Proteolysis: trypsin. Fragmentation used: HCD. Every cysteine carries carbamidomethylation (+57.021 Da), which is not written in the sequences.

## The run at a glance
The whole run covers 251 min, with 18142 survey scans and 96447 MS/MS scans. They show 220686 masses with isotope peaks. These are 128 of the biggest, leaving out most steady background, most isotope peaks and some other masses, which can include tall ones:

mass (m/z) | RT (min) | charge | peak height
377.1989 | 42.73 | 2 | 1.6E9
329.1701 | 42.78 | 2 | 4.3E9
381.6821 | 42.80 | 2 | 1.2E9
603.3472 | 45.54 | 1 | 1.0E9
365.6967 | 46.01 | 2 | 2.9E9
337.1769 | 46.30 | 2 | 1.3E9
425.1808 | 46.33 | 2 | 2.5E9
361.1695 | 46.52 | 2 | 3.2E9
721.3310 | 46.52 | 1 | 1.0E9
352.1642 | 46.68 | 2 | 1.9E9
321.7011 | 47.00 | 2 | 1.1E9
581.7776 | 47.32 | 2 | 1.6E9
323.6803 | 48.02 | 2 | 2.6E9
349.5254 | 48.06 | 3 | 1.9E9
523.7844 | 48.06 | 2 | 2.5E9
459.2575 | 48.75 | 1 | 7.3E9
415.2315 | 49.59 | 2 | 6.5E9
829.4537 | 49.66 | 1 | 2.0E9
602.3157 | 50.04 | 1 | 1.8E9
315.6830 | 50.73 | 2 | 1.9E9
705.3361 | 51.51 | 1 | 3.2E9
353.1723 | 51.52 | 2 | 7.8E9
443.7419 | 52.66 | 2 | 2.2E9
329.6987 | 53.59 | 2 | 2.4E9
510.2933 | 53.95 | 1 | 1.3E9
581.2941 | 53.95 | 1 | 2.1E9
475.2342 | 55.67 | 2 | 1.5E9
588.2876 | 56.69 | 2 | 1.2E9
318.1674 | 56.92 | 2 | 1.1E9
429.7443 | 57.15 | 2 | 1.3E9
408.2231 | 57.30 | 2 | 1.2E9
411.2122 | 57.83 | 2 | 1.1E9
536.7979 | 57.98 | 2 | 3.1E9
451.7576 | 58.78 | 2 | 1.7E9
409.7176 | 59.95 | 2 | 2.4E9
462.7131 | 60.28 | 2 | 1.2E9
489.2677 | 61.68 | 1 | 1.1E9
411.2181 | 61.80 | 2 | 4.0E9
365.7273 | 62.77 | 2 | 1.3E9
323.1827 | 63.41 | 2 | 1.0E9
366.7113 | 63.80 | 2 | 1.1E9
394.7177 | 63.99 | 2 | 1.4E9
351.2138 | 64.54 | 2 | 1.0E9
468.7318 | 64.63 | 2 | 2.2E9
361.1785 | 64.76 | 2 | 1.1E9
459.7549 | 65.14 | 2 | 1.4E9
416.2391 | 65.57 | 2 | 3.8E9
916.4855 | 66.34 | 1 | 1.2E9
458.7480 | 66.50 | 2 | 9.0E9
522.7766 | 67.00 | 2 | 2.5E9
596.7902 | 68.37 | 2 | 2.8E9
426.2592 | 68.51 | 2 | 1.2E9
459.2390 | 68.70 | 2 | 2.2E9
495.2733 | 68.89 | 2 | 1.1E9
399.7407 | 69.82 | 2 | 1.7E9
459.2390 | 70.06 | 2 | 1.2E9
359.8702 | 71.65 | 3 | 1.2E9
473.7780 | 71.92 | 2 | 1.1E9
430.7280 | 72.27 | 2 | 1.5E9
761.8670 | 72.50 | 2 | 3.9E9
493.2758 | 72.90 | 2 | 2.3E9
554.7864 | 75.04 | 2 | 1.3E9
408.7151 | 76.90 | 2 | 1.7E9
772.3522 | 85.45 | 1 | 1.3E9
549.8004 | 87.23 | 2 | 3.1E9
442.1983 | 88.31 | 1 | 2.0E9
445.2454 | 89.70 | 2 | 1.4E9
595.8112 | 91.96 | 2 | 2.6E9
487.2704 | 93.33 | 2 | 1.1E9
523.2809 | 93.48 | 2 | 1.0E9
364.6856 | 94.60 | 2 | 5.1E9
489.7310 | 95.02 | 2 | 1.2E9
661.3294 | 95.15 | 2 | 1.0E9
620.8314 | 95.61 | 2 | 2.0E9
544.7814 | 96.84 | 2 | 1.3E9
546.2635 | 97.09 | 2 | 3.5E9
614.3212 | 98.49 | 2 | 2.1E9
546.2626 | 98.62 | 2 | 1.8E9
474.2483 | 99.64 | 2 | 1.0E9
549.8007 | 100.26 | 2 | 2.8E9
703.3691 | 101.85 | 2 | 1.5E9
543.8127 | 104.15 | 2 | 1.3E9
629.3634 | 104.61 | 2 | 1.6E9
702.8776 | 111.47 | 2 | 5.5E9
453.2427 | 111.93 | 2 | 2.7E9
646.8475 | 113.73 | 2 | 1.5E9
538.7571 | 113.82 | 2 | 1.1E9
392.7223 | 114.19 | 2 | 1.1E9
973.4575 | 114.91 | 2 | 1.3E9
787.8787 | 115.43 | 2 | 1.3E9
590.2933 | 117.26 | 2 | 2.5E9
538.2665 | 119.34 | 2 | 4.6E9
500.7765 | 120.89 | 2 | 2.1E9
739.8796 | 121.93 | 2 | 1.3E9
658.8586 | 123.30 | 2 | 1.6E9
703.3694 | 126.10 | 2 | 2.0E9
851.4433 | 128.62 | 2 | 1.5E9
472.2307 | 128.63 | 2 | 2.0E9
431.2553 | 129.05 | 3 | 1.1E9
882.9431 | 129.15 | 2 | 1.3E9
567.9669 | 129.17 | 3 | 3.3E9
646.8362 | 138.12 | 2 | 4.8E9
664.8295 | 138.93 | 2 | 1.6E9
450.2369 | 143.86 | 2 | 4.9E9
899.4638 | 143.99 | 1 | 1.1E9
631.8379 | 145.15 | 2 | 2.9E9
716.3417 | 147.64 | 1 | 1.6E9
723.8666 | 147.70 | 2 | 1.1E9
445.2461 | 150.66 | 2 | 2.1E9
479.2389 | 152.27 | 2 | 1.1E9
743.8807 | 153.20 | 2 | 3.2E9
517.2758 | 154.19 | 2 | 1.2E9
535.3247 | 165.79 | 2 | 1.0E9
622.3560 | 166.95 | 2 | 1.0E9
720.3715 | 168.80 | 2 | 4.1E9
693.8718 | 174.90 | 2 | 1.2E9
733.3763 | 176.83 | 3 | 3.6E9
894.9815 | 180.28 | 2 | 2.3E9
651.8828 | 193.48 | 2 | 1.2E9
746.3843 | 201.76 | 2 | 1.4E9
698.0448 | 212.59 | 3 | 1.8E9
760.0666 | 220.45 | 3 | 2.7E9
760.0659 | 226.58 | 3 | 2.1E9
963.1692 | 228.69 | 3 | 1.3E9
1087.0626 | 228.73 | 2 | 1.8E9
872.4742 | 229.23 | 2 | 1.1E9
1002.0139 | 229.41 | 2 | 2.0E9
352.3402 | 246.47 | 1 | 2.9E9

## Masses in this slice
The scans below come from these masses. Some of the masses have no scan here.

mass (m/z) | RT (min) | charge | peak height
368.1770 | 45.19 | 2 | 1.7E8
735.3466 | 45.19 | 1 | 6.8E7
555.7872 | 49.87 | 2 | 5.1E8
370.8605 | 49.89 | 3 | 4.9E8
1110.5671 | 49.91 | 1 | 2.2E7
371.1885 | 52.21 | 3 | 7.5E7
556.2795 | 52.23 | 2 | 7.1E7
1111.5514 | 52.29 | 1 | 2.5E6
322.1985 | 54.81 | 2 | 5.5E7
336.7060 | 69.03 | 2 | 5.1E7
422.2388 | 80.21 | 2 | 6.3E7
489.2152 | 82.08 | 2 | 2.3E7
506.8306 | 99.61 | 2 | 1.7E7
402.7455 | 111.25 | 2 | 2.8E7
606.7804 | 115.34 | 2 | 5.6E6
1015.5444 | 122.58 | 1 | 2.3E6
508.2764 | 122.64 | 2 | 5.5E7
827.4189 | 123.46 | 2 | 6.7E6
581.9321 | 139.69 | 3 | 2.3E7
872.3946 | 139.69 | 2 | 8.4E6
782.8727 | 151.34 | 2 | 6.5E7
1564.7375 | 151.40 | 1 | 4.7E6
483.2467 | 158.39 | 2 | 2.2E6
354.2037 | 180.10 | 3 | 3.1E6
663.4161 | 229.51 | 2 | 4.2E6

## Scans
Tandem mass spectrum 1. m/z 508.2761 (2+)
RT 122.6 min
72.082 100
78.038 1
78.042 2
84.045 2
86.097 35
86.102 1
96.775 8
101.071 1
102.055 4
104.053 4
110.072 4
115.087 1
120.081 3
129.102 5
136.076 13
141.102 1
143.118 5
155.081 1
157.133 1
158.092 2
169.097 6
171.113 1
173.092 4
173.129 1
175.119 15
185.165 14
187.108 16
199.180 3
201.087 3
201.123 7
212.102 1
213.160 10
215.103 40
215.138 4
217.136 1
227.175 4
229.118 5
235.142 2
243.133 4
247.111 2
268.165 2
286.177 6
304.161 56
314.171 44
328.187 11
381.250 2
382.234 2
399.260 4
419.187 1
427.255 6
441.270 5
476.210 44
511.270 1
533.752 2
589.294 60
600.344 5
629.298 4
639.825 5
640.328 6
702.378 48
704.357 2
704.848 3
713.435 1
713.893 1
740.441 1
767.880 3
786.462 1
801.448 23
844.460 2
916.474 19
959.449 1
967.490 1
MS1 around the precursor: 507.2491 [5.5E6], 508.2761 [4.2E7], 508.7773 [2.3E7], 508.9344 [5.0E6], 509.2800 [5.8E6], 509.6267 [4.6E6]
Matched peaks:
72.08 → imm. V
84.05 → imm. E-H2O
86.10 → imm. L/I
102.06 → imm. E
143.12 → int(LG-CO)
158.09 → y1-NH3
171.11 → int(LG)
175.12 → y1
185.17 → int(VL-CO)
187.11 → a2
199.18 → int(LL-CO)
213.16 → int(VL)
215.10 → b2
227.18 → int(LL)
286.18 → a3
304.16 → y2
314.17 → b3
328.19 → int(DVL)
399.26 → a4
419.19 → y3
427.26 → b4
441.27 → int(DVLL)
476.21 → y4
589.29 → y5
702.38 → y6
801.45 → y7
916.47 → y8
Peptide candidates:
  VDVLLGDER	secure, 99%

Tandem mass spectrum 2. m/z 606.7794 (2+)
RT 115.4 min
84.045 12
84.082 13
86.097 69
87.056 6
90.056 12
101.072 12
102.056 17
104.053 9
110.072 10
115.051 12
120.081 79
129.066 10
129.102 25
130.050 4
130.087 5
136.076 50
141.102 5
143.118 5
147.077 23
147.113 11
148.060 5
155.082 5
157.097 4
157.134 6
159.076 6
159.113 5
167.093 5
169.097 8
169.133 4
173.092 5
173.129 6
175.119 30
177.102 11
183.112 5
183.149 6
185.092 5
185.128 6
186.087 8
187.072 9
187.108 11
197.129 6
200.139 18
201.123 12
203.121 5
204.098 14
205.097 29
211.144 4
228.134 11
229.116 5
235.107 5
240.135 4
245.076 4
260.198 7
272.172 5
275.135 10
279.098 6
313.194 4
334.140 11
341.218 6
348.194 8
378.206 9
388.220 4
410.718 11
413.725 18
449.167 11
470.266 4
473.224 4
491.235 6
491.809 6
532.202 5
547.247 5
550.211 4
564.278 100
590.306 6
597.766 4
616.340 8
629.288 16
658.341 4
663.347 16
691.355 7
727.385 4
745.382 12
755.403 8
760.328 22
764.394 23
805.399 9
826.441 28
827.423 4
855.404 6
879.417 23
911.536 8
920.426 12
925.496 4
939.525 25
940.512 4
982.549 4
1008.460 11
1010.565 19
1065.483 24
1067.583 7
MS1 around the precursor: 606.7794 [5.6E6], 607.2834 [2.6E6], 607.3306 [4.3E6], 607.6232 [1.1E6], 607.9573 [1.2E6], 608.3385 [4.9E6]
Matched peaks:
84.05 → imm. E-H2O
102.06 → imm. E
120.08 → imm. F
136.08 → imm. Y
175.12 → y1
177.10 → a2
205.10 → b2
334.14 → b3
449.17 → b4
532.20 → b5-H2O
547.25 → y4-NH3
550.21 → b5
564.28 → y4
663.35 → y5
764.39 → y6
879.42 → y7
1008.46 → y8
1065.48 → y9
Peptide candidates:
  FGEDTVPYER	secure, 99%

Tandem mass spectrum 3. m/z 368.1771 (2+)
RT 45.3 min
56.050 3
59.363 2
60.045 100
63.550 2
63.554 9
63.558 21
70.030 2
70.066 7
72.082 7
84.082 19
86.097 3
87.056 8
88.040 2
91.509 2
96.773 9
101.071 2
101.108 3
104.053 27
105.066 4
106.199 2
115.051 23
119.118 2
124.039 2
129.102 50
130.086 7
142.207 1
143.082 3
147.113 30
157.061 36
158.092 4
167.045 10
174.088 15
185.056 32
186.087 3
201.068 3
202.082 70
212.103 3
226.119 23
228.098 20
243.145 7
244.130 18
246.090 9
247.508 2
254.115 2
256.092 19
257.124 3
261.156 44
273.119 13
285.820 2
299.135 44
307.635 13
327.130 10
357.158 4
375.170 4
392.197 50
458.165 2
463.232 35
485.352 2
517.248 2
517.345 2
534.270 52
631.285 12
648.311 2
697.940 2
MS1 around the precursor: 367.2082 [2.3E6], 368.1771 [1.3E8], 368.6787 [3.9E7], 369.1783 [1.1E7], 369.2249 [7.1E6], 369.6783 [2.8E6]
Matched peaks:
60.05 → a1
84.08 → imm. K-NH3
87.06 → imm. N
101.11 → imm. K
104.05 → imm. M
129.10 → y1-H2O
130.09 → y1-NH3
143.08 → int(AA)
147.11 → y1
158.09 → int(NA-CO)
174.09 → a2
185.06 → b2-NH3
186.09 → int(NA)
202.08 → b2
243.15 → y2-H2O
244.13 → y2-NH3
246.09 → int(MN)
256.09 → b3-NH3
257.12 → int(NAA)
261.16 → y2
273.12 → b3
327.13 → b4-NH3
375.17 → y3-NH3
392.20 → y3
458.17 → b5-NH3
463.23 → y4
517.25 → y5-NH3
534.27 → y5
631.29 → y6-NH3
648.31 → y6
Peptide candidates:
  SNAAMNK	secure, 99%

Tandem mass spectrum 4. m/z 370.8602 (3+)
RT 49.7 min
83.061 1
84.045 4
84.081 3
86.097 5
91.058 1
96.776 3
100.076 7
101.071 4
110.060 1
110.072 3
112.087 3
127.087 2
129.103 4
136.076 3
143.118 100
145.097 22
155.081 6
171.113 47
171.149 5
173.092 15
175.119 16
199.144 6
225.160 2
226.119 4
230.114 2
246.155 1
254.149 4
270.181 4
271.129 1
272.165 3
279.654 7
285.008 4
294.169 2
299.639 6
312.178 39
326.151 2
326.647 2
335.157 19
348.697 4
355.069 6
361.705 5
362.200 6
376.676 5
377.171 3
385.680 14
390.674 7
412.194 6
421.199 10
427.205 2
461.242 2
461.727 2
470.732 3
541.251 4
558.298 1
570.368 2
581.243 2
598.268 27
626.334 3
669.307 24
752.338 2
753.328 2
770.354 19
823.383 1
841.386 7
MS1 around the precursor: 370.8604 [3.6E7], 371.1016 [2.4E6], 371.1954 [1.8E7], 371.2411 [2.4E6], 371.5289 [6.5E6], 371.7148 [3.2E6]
Matched peaks:
110.07 → imm. H
112.09 → imm. R-NH3
143.12 → a2
145.10 → int(AT-CO)
155.08 → int(AT-H2O)
171.11 → b2
171.15 → int(VV-CO)
173.09 → int(AT)
175.12 → y1
199.14 → int(VV)
230.11 → int(TAG)
270.18 → b3
271.13 → y4²⁺
294.17 → y2-H2O
299.64 → y5²⁺
312.18 → y2
326.15 → y6-H2O²⁺
326.65 → y6-NH3²⁺
335.16 → y6²⁺
376.68 → y7-H2O²⁺
377.17 → y7-NH3²⁺
385.68 → y7²⁺
412.19 → y8-H2O²⁺
421.20 → y8²⁺
427.21 → y3
461.73 → y9-H2O²⁺
470.73 → y9²⁺
541.25 → y4
581.24 → y5-NH3
598.27 → y5
669.31 → y6
752.34 → y7-H2O
753.33 → y7-NH3
770.35 → y7
823.38 → y8-H2O
841.39 → y8
Peptide candidates:
  AVVATAGNDHR	secure, 99%

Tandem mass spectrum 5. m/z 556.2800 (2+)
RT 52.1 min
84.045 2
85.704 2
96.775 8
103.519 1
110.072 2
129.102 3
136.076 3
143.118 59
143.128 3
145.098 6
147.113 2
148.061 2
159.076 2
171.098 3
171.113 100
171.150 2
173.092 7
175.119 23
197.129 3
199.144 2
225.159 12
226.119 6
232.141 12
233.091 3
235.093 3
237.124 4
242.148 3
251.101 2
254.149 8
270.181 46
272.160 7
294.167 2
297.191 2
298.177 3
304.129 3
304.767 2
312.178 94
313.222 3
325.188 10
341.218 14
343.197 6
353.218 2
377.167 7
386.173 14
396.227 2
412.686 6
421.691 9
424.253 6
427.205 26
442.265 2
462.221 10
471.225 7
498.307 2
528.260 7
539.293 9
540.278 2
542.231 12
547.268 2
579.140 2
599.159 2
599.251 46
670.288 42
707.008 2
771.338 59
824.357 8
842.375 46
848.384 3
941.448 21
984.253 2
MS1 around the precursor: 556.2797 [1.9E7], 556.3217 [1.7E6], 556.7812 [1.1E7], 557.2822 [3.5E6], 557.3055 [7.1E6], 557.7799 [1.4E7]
Relative to scan 4, this peptide measures about 0.99 Da heavier. The peaks in common include scan 4's b2, b3, y1, y2 and y3. Shifted by that mass, divided by the ion's charge: scan 4's y4 to 542.23, y5 to 599.25, y6 to 670.29, y7 to 771.34, y7²⁺ to 386.17.
Matched peaks:
110.07 → imm. H
143.12 → a2
145.10 → int(AT-CO)
171.11 → b2
171.15 → int(VV-CO)
173.09 → int(AT)
175.12 → y1
199.14 → int(VV)
254.15 → int(VAT-H2O)
270.18 → b3
272.16 → int(VAT)
294.17 → y2-H2O
312.18 → y2
313.22 → a4
341.22 → b4
343.20 → int(VATA)
377.17 → y7-H2O²⁺
386.17 → y7²⁺
412.69 → y8-H2O²⁺
421.69 → y8²⁺
424.25 → b5-H2O
427.21 → y3
442.27 → b5
462.22 → y9-H2O²⁺
471.23 → y9²⁺
542.23 → y4
547.27 → prec-H2O²⁺
599.25 → y5
670.29 → y6
771.34 → y7
824.36 → y8-H2O
842.38 → y8
941.45 → y9
Peptide candidates:
  AVVATAGN[Deamidated]DHR	secure, 99%

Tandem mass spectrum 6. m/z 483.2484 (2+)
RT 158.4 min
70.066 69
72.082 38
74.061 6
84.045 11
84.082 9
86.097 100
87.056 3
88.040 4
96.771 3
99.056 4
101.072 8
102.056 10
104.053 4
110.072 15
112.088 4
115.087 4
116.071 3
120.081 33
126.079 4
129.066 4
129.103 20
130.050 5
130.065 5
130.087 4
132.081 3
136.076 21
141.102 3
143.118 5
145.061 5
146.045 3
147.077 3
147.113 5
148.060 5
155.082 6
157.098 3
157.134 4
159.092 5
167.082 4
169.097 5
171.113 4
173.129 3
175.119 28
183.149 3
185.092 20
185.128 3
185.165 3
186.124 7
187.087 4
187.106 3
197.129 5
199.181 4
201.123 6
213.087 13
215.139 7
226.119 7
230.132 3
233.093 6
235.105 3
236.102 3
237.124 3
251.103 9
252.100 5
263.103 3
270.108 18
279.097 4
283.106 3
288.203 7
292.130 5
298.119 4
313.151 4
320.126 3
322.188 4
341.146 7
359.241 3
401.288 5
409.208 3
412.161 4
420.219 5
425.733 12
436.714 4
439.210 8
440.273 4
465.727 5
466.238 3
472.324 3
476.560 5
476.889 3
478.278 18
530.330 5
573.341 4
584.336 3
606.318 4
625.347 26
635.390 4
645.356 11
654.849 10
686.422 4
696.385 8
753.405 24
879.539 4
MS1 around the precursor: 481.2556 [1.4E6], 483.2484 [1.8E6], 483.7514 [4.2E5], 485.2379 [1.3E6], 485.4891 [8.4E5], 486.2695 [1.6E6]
Matched peaks:
70.07 → imm. P
72.08 → imm. V
88.04 → a1
112.09 → imm. R-NH3
120.08 → imm. F
175.12 → y1
185.09 → a2
213.09 → b2
226.12 → int(PGA)
252.10 → b3-H2O
270.11 → b3
313.15 → a4
322.19 → y2
341.15 → b4
425.73 → y8²⁺
478.28 → y4
625.35 → y5
696.39 → y6
753.41 → y7
Peptide candidates:
  DPGAFGVFR	secure, 99%

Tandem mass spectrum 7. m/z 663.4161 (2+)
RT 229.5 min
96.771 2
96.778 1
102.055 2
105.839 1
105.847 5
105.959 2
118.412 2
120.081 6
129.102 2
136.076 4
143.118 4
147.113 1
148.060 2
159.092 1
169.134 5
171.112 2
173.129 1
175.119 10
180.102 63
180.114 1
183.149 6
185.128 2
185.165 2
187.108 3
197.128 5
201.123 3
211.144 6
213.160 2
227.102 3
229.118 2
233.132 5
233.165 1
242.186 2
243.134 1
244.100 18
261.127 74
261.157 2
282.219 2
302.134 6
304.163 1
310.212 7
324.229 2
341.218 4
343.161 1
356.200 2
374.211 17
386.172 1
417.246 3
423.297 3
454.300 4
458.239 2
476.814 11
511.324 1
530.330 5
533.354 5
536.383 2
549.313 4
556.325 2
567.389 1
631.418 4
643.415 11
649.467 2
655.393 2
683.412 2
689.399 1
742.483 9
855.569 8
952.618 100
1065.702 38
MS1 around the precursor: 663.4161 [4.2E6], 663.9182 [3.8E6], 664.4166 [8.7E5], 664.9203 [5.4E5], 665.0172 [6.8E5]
Matched peaks:
102.06 → imm. E
175.12 → y1
183.15 → int(LP-CO)
185.17 → int(LV-CO)
197.13 → b2-CH4SO
211.14 → int(LP)
213.16 → int(LV)
233.13 → a2
243.13 → int(LE)
261.13 → b2
304.16 → y2
310.21 → b3-CH4SO
324.23 → int(LPL)
356.20 → b3-H2O
374.21 → b3
417.25 → y3
423.30 → int(LPLV)
476.81 → y8²⁺
530.33 → y4
533.35 → y9²⁺
536.38 → int(PLVLL)
631.42 → prec-CH4SO²⁺
643.42 → y5
649.47 → int(PLVLLL)
683.41 → b6
742.48 → y6
855.57 → y7
952.62 → y8
1065.70 → y9
Peptide candidates:
  LM[Oxidation]LPLVLLLER	secure, 99%

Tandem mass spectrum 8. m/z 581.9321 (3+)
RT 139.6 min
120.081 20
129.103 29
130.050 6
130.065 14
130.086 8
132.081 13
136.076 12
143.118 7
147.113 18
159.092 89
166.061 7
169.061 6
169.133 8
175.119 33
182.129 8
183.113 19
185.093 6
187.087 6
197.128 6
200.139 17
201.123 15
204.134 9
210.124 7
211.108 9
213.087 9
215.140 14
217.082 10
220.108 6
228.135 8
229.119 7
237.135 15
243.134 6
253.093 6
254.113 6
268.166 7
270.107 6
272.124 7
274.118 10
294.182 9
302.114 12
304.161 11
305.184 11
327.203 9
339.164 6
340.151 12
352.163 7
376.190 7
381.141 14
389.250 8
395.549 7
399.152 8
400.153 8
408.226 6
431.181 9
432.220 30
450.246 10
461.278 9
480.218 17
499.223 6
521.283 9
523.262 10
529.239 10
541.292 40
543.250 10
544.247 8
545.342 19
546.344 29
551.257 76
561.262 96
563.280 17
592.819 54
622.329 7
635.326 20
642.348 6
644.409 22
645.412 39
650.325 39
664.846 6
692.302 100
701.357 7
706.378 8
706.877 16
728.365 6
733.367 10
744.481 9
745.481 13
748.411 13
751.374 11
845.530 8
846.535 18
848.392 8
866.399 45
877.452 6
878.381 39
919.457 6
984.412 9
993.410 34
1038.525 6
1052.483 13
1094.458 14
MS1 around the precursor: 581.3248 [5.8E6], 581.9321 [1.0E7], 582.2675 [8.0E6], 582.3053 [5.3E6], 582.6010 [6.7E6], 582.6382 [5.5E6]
Matched peaks:
159.09 → imm. W
175.12 → y1
183.11 → int(VT-H2O)
201.12 → int(VT)
217.08 → int(TD)
237.14 → b2
253.09 → int(HD)
274.12 → int(DW-CO)
302.11 → int(DW)
304.16 → y2
352.16 → b3
376.19 → b8²⁺
431.18 → y6-NH3²⁺
432.22 → y3
480.22 → b5
523.26 → a6
543.25 → y4-H2O
551.26 → b6
561.26 → y4
622.33 → a7
650.33 → b7
692.30 → y5
733.37 → b8-H2O
751.37 → b8
848.39 → b9-H2O
866.40 → b9
878.38 → y6
993.41 → y7
1052.48 → b10
1094.46 → y8
Peptide candidates:
  VHDGAAVTDWMEQER	secure, 99%

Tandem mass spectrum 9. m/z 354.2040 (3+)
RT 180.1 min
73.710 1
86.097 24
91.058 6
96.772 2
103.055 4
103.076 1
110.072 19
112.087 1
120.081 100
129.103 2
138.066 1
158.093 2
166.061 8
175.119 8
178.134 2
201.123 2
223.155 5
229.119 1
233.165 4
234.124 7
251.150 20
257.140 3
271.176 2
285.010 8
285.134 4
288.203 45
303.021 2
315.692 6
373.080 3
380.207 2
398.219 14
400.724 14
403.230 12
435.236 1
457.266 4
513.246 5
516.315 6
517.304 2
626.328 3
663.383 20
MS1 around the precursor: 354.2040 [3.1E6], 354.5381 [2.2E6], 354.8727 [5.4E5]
Matched peaks:
86.10 → imm. L/I
110.07 → imm. H
112.09 → imm. R-NH3
120.08 → imm. F
158.09 → y1-NH3
175.12 → y1
201.12 → int(LD-CO)
223.16 → int(LH-CO)
229.12 → int(LD)
233.17 → a2
251.15 → int(LH)
257.14 → int(HF-CO)
271.18 → y2-NH3
285.13 → int(HF)
288.20 → y2
380.21 → b3-H2O
398.22 → b3
400.72 → y6²⁺
403.23 → y3
457.27 → y7²⁺
513.25 → int(HFLD)
516.32 → y4
663.38 → y5
Peptide candidates:
  FLHFLDLR	secure, 99%

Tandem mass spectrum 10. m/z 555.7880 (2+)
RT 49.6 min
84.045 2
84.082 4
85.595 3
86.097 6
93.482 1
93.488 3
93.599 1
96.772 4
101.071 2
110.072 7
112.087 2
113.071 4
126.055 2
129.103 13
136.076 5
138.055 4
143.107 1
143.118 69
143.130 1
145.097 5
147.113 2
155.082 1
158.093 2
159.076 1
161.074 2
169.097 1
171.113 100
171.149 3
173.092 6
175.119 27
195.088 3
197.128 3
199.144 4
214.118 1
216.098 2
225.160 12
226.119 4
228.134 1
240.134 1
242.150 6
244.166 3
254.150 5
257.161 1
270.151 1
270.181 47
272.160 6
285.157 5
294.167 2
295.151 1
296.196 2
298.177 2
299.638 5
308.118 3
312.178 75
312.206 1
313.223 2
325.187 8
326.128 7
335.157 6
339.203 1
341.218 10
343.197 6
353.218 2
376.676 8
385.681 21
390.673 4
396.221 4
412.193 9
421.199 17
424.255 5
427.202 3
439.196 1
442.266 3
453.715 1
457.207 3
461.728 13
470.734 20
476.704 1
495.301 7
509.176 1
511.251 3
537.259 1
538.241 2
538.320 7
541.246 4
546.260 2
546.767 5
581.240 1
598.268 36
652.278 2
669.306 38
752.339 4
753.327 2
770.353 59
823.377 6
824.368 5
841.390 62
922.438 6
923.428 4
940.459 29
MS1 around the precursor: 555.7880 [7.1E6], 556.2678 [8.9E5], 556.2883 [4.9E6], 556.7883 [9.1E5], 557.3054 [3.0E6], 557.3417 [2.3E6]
The same neutral mass as scan 4, in a different charge state and at about the same time. The peaks in common include that scan's y5²⁺, y6, y6²⁺, y7, y7²⁺, y8, y8²⁺ and y9²⁺.
Matched peaks:
110.07 → imm. H
112.09 → imm. R-NH3
143.12 → a2
145.10 → int(AT-CO)
155.08 → int(AT-H2O)
158.09 → y1-NH3
171.11 → b2
171.15 → int(VV-CO)
173.09 → int(AT)
175.12 → y1
199.14 → int(VV)
254.15 → int(VAT-H2O)
270.18 → b3
272.16 → int(VAT)
294.17 → y2-H2O
295.15 → y2-NH3
299.64 → y5²⁺
312.18 → y2
313.22 → a4
335.16 → y6²⁺
341.22 → b4
343.20 → int(VATA)
376.68 → y7-H2O²⁺
385.68 → y7²⁺
412.19 → y8-H2O²⁺
421.20 → y8²⁺
424.26 → b5-H2O
427.20 → y3
442.27 → b5
461.73 → y9-H2O²⁺
470.73 → y9²⁺
541.25 → y4
581.24 → y5-NH3
598.27 → y5
652.28 → y6-NH3
669.31 → y6
752.34 → y7-H2O
753.33 → y7-NH3
770.35 → y7
823.38 → y8-H2O
824.37 → y8-NH3
841.39 → y8
923.43 → y9-NH3
940.46 → y9
Peptide candidates:
  AVVATAGNDHR	secure, 99%

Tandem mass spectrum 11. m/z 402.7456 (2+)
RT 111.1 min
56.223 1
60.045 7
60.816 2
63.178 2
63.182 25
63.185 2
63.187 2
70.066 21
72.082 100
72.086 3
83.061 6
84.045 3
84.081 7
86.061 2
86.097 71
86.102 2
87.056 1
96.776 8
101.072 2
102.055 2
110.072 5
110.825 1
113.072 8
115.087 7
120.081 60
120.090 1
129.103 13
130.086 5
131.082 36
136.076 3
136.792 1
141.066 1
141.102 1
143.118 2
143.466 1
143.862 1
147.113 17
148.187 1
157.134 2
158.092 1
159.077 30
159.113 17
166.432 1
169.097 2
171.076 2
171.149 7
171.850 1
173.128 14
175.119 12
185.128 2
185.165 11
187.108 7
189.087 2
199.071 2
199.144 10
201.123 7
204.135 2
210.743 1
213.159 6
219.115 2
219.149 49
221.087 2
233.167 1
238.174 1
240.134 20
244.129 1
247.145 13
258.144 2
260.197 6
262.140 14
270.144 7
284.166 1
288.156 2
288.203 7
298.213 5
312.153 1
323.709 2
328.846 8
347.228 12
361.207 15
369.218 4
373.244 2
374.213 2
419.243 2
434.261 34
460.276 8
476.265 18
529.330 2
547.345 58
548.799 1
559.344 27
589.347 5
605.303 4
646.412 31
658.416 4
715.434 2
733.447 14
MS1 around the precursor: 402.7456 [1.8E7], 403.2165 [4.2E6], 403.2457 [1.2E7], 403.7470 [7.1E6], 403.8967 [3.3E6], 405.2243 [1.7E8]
Matched peaks:
60.05 → imm. S
72.08 → imm. V
84.08 → imm. K-NH3
86.10 → imm. L/I
129.10 → y1-H2O
130.09 → y1-NH3
131.08 → a2
141.07 → b2-H2O
147.11 → y1
159.08 → b2
159.11 → int(SV-CO)
169.10 → int(SV-H2O)
173.13 → int(LS-CO)
185.17 → int(VL-CO)
187.11 → int(SV)
201.12 → int(LS)
213.16 → int(VL)
240.13 → b3-H2O
258.14 → b3
260.20 → y2
270.14 → int(LSS-H2O)
288.16 → int(LSS)
323.71 → y6²⁺
347.23 → y3
434.26 → y4
529.33 → y5-H2O
547.35 → y5
646.41 → y6
715.43 → y7-H2O
733.45 → y7
Peptide candidates:
  ASVLSSLK	secure, 99%

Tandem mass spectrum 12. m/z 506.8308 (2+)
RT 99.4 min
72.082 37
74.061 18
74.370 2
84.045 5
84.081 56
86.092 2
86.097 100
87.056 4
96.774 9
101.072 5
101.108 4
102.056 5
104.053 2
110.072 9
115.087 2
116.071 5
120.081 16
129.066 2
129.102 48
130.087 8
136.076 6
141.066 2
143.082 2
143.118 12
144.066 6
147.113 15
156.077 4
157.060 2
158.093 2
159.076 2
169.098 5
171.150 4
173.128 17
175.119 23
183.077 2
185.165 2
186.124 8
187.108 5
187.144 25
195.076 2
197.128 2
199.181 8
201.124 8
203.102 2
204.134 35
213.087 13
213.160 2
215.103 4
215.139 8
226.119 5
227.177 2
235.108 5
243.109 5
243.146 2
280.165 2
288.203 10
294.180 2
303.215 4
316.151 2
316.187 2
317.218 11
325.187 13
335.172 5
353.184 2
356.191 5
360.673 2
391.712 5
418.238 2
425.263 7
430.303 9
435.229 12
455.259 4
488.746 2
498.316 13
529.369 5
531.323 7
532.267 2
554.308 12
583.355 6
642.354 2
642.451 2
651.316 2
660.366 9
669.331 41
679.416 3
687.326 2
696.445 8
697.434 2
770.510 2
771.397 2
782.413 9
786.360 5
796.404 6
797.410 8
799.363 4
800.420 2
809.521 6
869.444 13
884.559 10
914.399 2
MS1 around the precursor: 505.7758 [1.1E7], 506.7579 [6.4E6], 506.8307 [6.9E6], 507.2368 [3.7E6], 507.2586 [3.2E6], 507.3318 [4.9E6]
Matched peaks:
72.08 → imm. V
84.05 → imm. Q-NH3
84.08 → imm. K-NH3
86.10 → imm. L/I
87.06 → imm. N
101.07 → imm. Q
101.11 → a1
129.10 → y1-H2O
130.09 → y1-NH3
147.11 → y1
186.12 → y2-H2O
187.11 → y2-NH3
204.13 → y2
226.12 → b2-NH3
243.15 → b2
317.22 → y3
356.19 → int(NQL)
425.26 → b8-NH3²⁺
430.30 → y4
455.26 → int(NQLV)
498.32 → prec-NH3²⁺
529.37 → y5
583.36 → b5
642.45 → y6
679.42 → b6-NH3
696.45 → b6
770.51 → y7
809.52 → b7
884.56 → y8
Peptide candidates:
  KNQLVLIGK	secure, 99%

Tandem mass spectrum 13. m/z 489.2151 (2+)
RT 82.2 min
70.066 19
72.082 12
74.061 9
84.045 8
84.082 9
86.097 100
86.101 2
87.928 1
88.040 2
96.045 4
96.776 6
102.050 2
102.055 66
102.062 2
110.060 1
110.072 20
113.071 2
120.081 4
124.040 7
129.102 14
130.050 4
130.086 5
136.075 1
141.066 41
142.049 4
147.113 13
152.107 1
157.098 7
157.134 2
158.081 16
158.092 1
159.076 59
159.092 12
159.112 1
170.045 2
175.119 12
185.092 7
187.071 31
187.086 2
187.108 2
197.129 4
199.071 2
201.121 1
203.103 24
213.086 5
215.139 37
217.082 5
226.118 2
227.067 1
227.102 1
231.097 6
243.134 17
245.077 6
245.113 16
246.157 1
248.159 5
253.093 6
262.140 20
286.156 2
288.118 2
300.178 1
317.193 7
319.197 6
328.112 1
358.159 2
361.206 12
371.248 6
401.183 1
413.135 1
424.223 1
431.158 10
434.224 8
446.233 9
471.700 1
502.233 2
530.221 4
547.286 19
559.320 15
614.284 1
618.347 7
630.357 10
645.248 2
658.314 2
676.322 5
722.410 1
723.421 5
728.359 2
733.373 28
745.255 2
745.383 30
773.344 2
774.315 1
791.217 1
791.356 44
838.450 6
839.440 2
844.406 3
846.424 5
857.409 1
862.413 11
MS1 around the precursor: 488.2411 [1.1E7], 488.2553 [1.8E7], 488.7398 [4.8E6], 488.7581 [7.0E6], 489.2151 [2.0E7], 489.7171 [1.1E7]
Matched peaks:
72.08 → imm. V
84.05 → imm. E-H2O
84.08 → imm. K-NH3
88.04 → imm. D
102.06 → imm. E
129.10 → y1-H2O
130.09 → y1-NH3
147.11 → y1
159.08 → a2
159.09 → imm. W
187.07 → b2
245.11 → y2-NH3
262.14 → y2
361.21 → y3
401.18 → int(WVD)
413.14 → b4-H2O
431.16 → int(DEW)
530.22 → int(DEWV)
547.29 → y4
658.31 → y5-H2O
676.32 → y5
773.34 → y6-H2O
791.36 → y6
Peptide candidates:
  GEDEWVDK	secure, 99%

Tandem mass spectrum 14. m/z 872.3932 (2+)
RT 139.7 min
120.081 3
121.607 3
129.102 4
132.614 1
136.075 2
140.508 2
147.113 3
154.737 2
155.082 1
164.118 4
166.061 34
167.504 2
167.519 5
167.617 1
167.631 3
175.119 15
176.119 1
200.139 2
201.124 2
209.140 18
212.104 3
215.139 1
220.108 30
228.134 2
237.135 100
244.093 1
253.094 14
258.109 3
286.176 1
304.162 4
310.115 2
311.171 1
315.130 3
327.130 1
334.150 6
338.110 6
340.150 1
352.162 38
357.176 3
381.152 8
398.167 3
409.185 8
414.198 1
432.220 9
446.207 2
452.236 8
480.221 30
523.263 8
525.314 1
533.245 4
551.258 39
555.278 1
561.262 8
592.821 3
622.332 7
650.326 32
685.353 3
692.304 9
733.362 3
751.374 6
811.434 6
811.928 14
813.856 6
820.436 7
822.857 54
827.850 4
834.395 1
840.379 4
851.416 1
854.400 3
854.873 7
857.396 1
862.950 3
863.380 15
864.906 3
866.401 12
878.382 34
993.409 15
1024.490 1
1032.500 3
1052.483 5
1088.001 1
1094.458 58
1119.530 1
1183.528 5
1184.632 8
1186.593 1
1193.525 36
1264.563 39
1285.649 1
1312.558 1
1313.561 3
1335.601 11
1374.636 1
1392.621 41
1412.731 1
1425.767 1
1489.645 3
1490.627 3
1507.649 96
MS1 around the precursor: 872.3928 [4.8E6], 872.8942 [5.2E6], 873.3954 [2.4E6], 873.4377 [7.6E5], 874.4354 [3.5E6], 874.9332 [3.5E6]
Same neutral mass as scan 8, in a different charge state and at about the same time. Recurring here: scan 8's y1, y2, y3, y4, y5, y6, y7 and y8.
Matched peaks:
175.12 → y1
201.12 → int(VT)
209.14 → a2
237.14 → b2
244.09 → int(DGA)
253.09 → int(HD)
258.11 → int(EQ)
304.16 → y2
310.12 → int(HDG)
315.13 → int(DGAA)
334.15 → b3-H2O
352.16 → b3
381.15 → int(HDGA)
409.19 → b4
432.22 → y3
480.22 → b5
523.26 → a6
533.25 → b6-H2O
551.26 → b6
561.26 → y4
622.33 → a7
650.33 → b7
692.30 → y5
733.36 → b8-H2O
751.37 → b8
813.86 → y14-H2O²⁺
822.86 → y14²⁺
863.38 → prec-H2O²⁺
866.40 → b9
878.38 → y6
993.41 → y7
1024.49 → a10
1052.48 → b10
1094.46 → y8
1183.53 → b11
1193.53 → y9
1264.56 → y10
1312.56 → b12
1335.60 → y11
1392.62 → y12
1489.65 → y13-H2O
1490.63 → y13-NH3
1507.65 → y13
Peptide candidates:
  VHDGAAVTDWMEQER	secure, 99%

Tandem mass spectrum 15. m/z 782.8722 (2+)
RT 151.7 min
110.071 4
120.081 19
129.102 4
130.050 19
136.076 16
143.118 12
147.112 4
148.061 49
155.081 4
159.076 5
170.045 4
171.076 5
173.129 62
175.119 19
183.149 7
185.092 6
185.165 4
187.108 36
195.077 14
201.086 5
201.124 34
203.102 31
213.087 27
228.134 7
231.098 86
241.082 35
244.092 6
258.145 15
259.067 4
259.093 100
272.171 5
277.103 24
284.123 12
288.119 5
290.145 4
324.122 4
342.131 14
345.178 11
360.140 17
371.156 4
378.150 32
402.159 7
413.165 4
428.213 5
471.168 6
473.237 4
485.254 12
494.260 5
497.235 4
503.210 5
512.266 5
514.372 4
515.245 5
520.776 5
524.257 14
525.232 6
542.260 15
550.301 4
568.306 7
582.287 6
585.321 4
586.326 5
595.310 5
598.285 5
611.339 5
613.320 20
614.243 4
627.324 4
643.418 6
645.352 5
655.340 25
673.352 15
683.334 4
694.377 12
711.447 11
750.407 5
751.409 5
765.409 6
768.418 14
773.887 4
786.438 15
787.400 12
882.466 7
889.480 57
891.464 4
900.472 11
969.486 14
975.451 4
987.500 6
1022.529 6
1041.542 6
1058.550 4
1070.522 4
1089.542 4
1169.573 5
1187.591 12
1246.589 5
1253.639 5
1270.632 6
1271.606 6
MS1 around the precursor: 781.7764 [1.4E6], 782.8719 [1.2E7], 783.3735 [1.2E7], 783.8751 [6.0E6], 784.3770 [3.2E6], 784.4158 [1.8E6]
Matched peaks:
130.05 → y1-H2O
148.06 → y1
159.08 → int(TG)
173.13 → a2
201.09 → int(AE)
201.12 → b2
203.10 → int(ET-CO)
213.09 → int(ET-H2O)
228.13 → int(LN)
231.10 → int(ET)
258.15 → b3
259.09 → y2-H2O
277.10 → y2
288.12 → int(SAE)
345.18 → b4
360.14 → y3-H2O
378.15 → y3
428.21 → b5-H2O
542.26 → b7-H2O
655.34 → b8-H2O
673.35 → b8
768.42 → b9-H2O
786.44 → b9
882.47 → b10-H2O
900.47 → b10
1058.55 → b12
1169.57 → b13-H2O
1187.59 → b13
1270.63 → b14-H2O
1271.61 → b14-NH3
Peptide candidates:
  SIGSTGGLLNSAETEE	secure, 99%

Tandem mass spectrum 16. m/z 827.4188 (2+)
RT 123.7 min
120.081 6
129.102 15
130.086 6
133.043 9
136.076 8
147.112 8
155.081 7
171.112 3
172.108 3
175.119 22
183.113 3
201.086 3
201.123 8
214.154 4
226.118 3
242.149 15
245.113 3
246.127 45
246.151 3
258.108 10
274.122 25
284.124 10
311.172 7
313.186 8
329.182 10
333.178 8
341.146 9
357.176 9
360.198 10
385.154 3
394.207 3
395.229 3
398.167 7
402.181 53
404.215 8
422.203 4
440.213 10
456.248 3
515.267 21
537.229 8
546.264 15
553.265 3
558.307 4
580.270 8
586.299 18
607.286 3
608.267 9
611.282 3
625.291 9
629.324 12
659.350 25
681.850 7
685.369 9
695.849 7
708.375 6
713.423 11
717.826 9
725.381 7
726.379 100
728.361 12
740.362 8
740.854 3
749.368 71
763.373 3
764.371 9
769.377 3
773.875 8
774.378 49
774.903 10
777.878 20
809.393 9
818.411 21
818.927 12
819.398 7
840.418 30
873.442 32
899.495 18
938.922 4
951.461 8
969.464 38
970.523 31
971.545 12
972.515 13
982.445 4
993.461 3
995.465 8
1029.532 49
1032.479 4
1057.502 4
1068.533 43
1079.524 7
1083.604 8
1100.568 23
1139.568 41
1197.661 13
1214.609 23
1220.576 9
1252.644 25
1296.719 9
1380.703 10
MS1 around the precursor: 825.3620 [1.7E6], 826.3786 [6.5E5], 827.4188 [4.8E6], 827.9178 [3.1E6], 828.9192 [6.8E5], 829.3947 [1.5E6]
Matched peaks:
129.10 → a2
175.12 → y1
284.12 → int(PGE)
311.17 → b4
341.15 → int(GPGE)
357.18 → int(LGEG)
360.20 → y3
398.17 → int(PGEN)
422.20 → b5-H2O
440.21 → b5
515.27 → y10²⁺
537.23 → b6-NH3
546.26 → y5
607.29 → b7-H2O
608.27 → b7-NH3
625.29 → b7
659.35 → y6
740.36 → y15-H2O²⁺
740.85 → y15-NH3²⁺
749.37 → y15²⁺
763.37 → b9-H2O
769.38 → y16-NH3²⁺
774.38 → y7
777.88 → y16²⁺
818.41 → prec-H2O²⁺
873.44 → y8
972.52 → y9
995.47 → b11
1029.53 → y10
1100.57 → y11
1214.61 → y12
Peptide candidates:
  VGPGENAGVVDLGEGQR	secure, 99%

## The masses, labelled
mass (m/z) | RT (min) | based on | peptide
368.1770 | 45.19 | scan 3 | SNAAMNK
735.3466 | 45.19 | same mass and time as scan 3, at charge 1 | SNAAMNK
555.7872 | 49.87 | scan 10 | AVVATAGNDHR
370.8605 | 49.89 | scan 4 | AVVATAGNDHR
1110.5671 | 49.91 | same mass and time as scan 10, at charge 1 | AVVATAGNDHR
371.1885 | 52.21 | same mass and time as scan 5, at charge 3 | AVVATAGN[Deamidated]DHR
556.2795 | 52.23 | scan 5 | AVVATAGN[Deamidated]DHR
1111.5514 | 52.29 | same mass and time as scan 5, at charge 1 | AVVATAGN[Deamidated]DHR
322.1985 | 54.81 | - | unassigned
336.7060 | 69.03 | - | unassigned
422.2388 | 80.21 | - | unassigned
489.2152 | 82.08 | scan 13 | GEDEWVDK
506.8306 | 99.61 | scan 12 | KNQLVLIGK
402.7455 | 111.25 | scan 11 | ASVLSSLK
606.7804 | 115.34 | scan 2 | FGEDTVPYER
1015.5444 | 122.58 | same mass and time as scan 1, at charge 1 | VDVLLGDER
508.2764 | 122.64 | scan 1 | VDVLLGDER
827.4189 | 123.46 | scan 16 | VGPGENAGVVDLGEGQR
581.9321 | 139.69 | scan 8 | VHDGAAVTDWMEQER
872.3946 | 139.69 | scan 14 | VHDGAAVTDWMEQER
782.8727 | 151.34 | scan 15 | SIGSTGGLLNSAETEE
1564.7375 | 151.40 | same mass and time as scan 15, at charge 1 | SIGSTGGLLNSAETEE
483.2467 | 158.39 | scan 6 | DPGAFGVFR
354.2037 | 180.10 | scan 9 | FLHFLDLR
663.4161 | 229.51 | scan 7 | LM[Oxidation]LPLVLLLER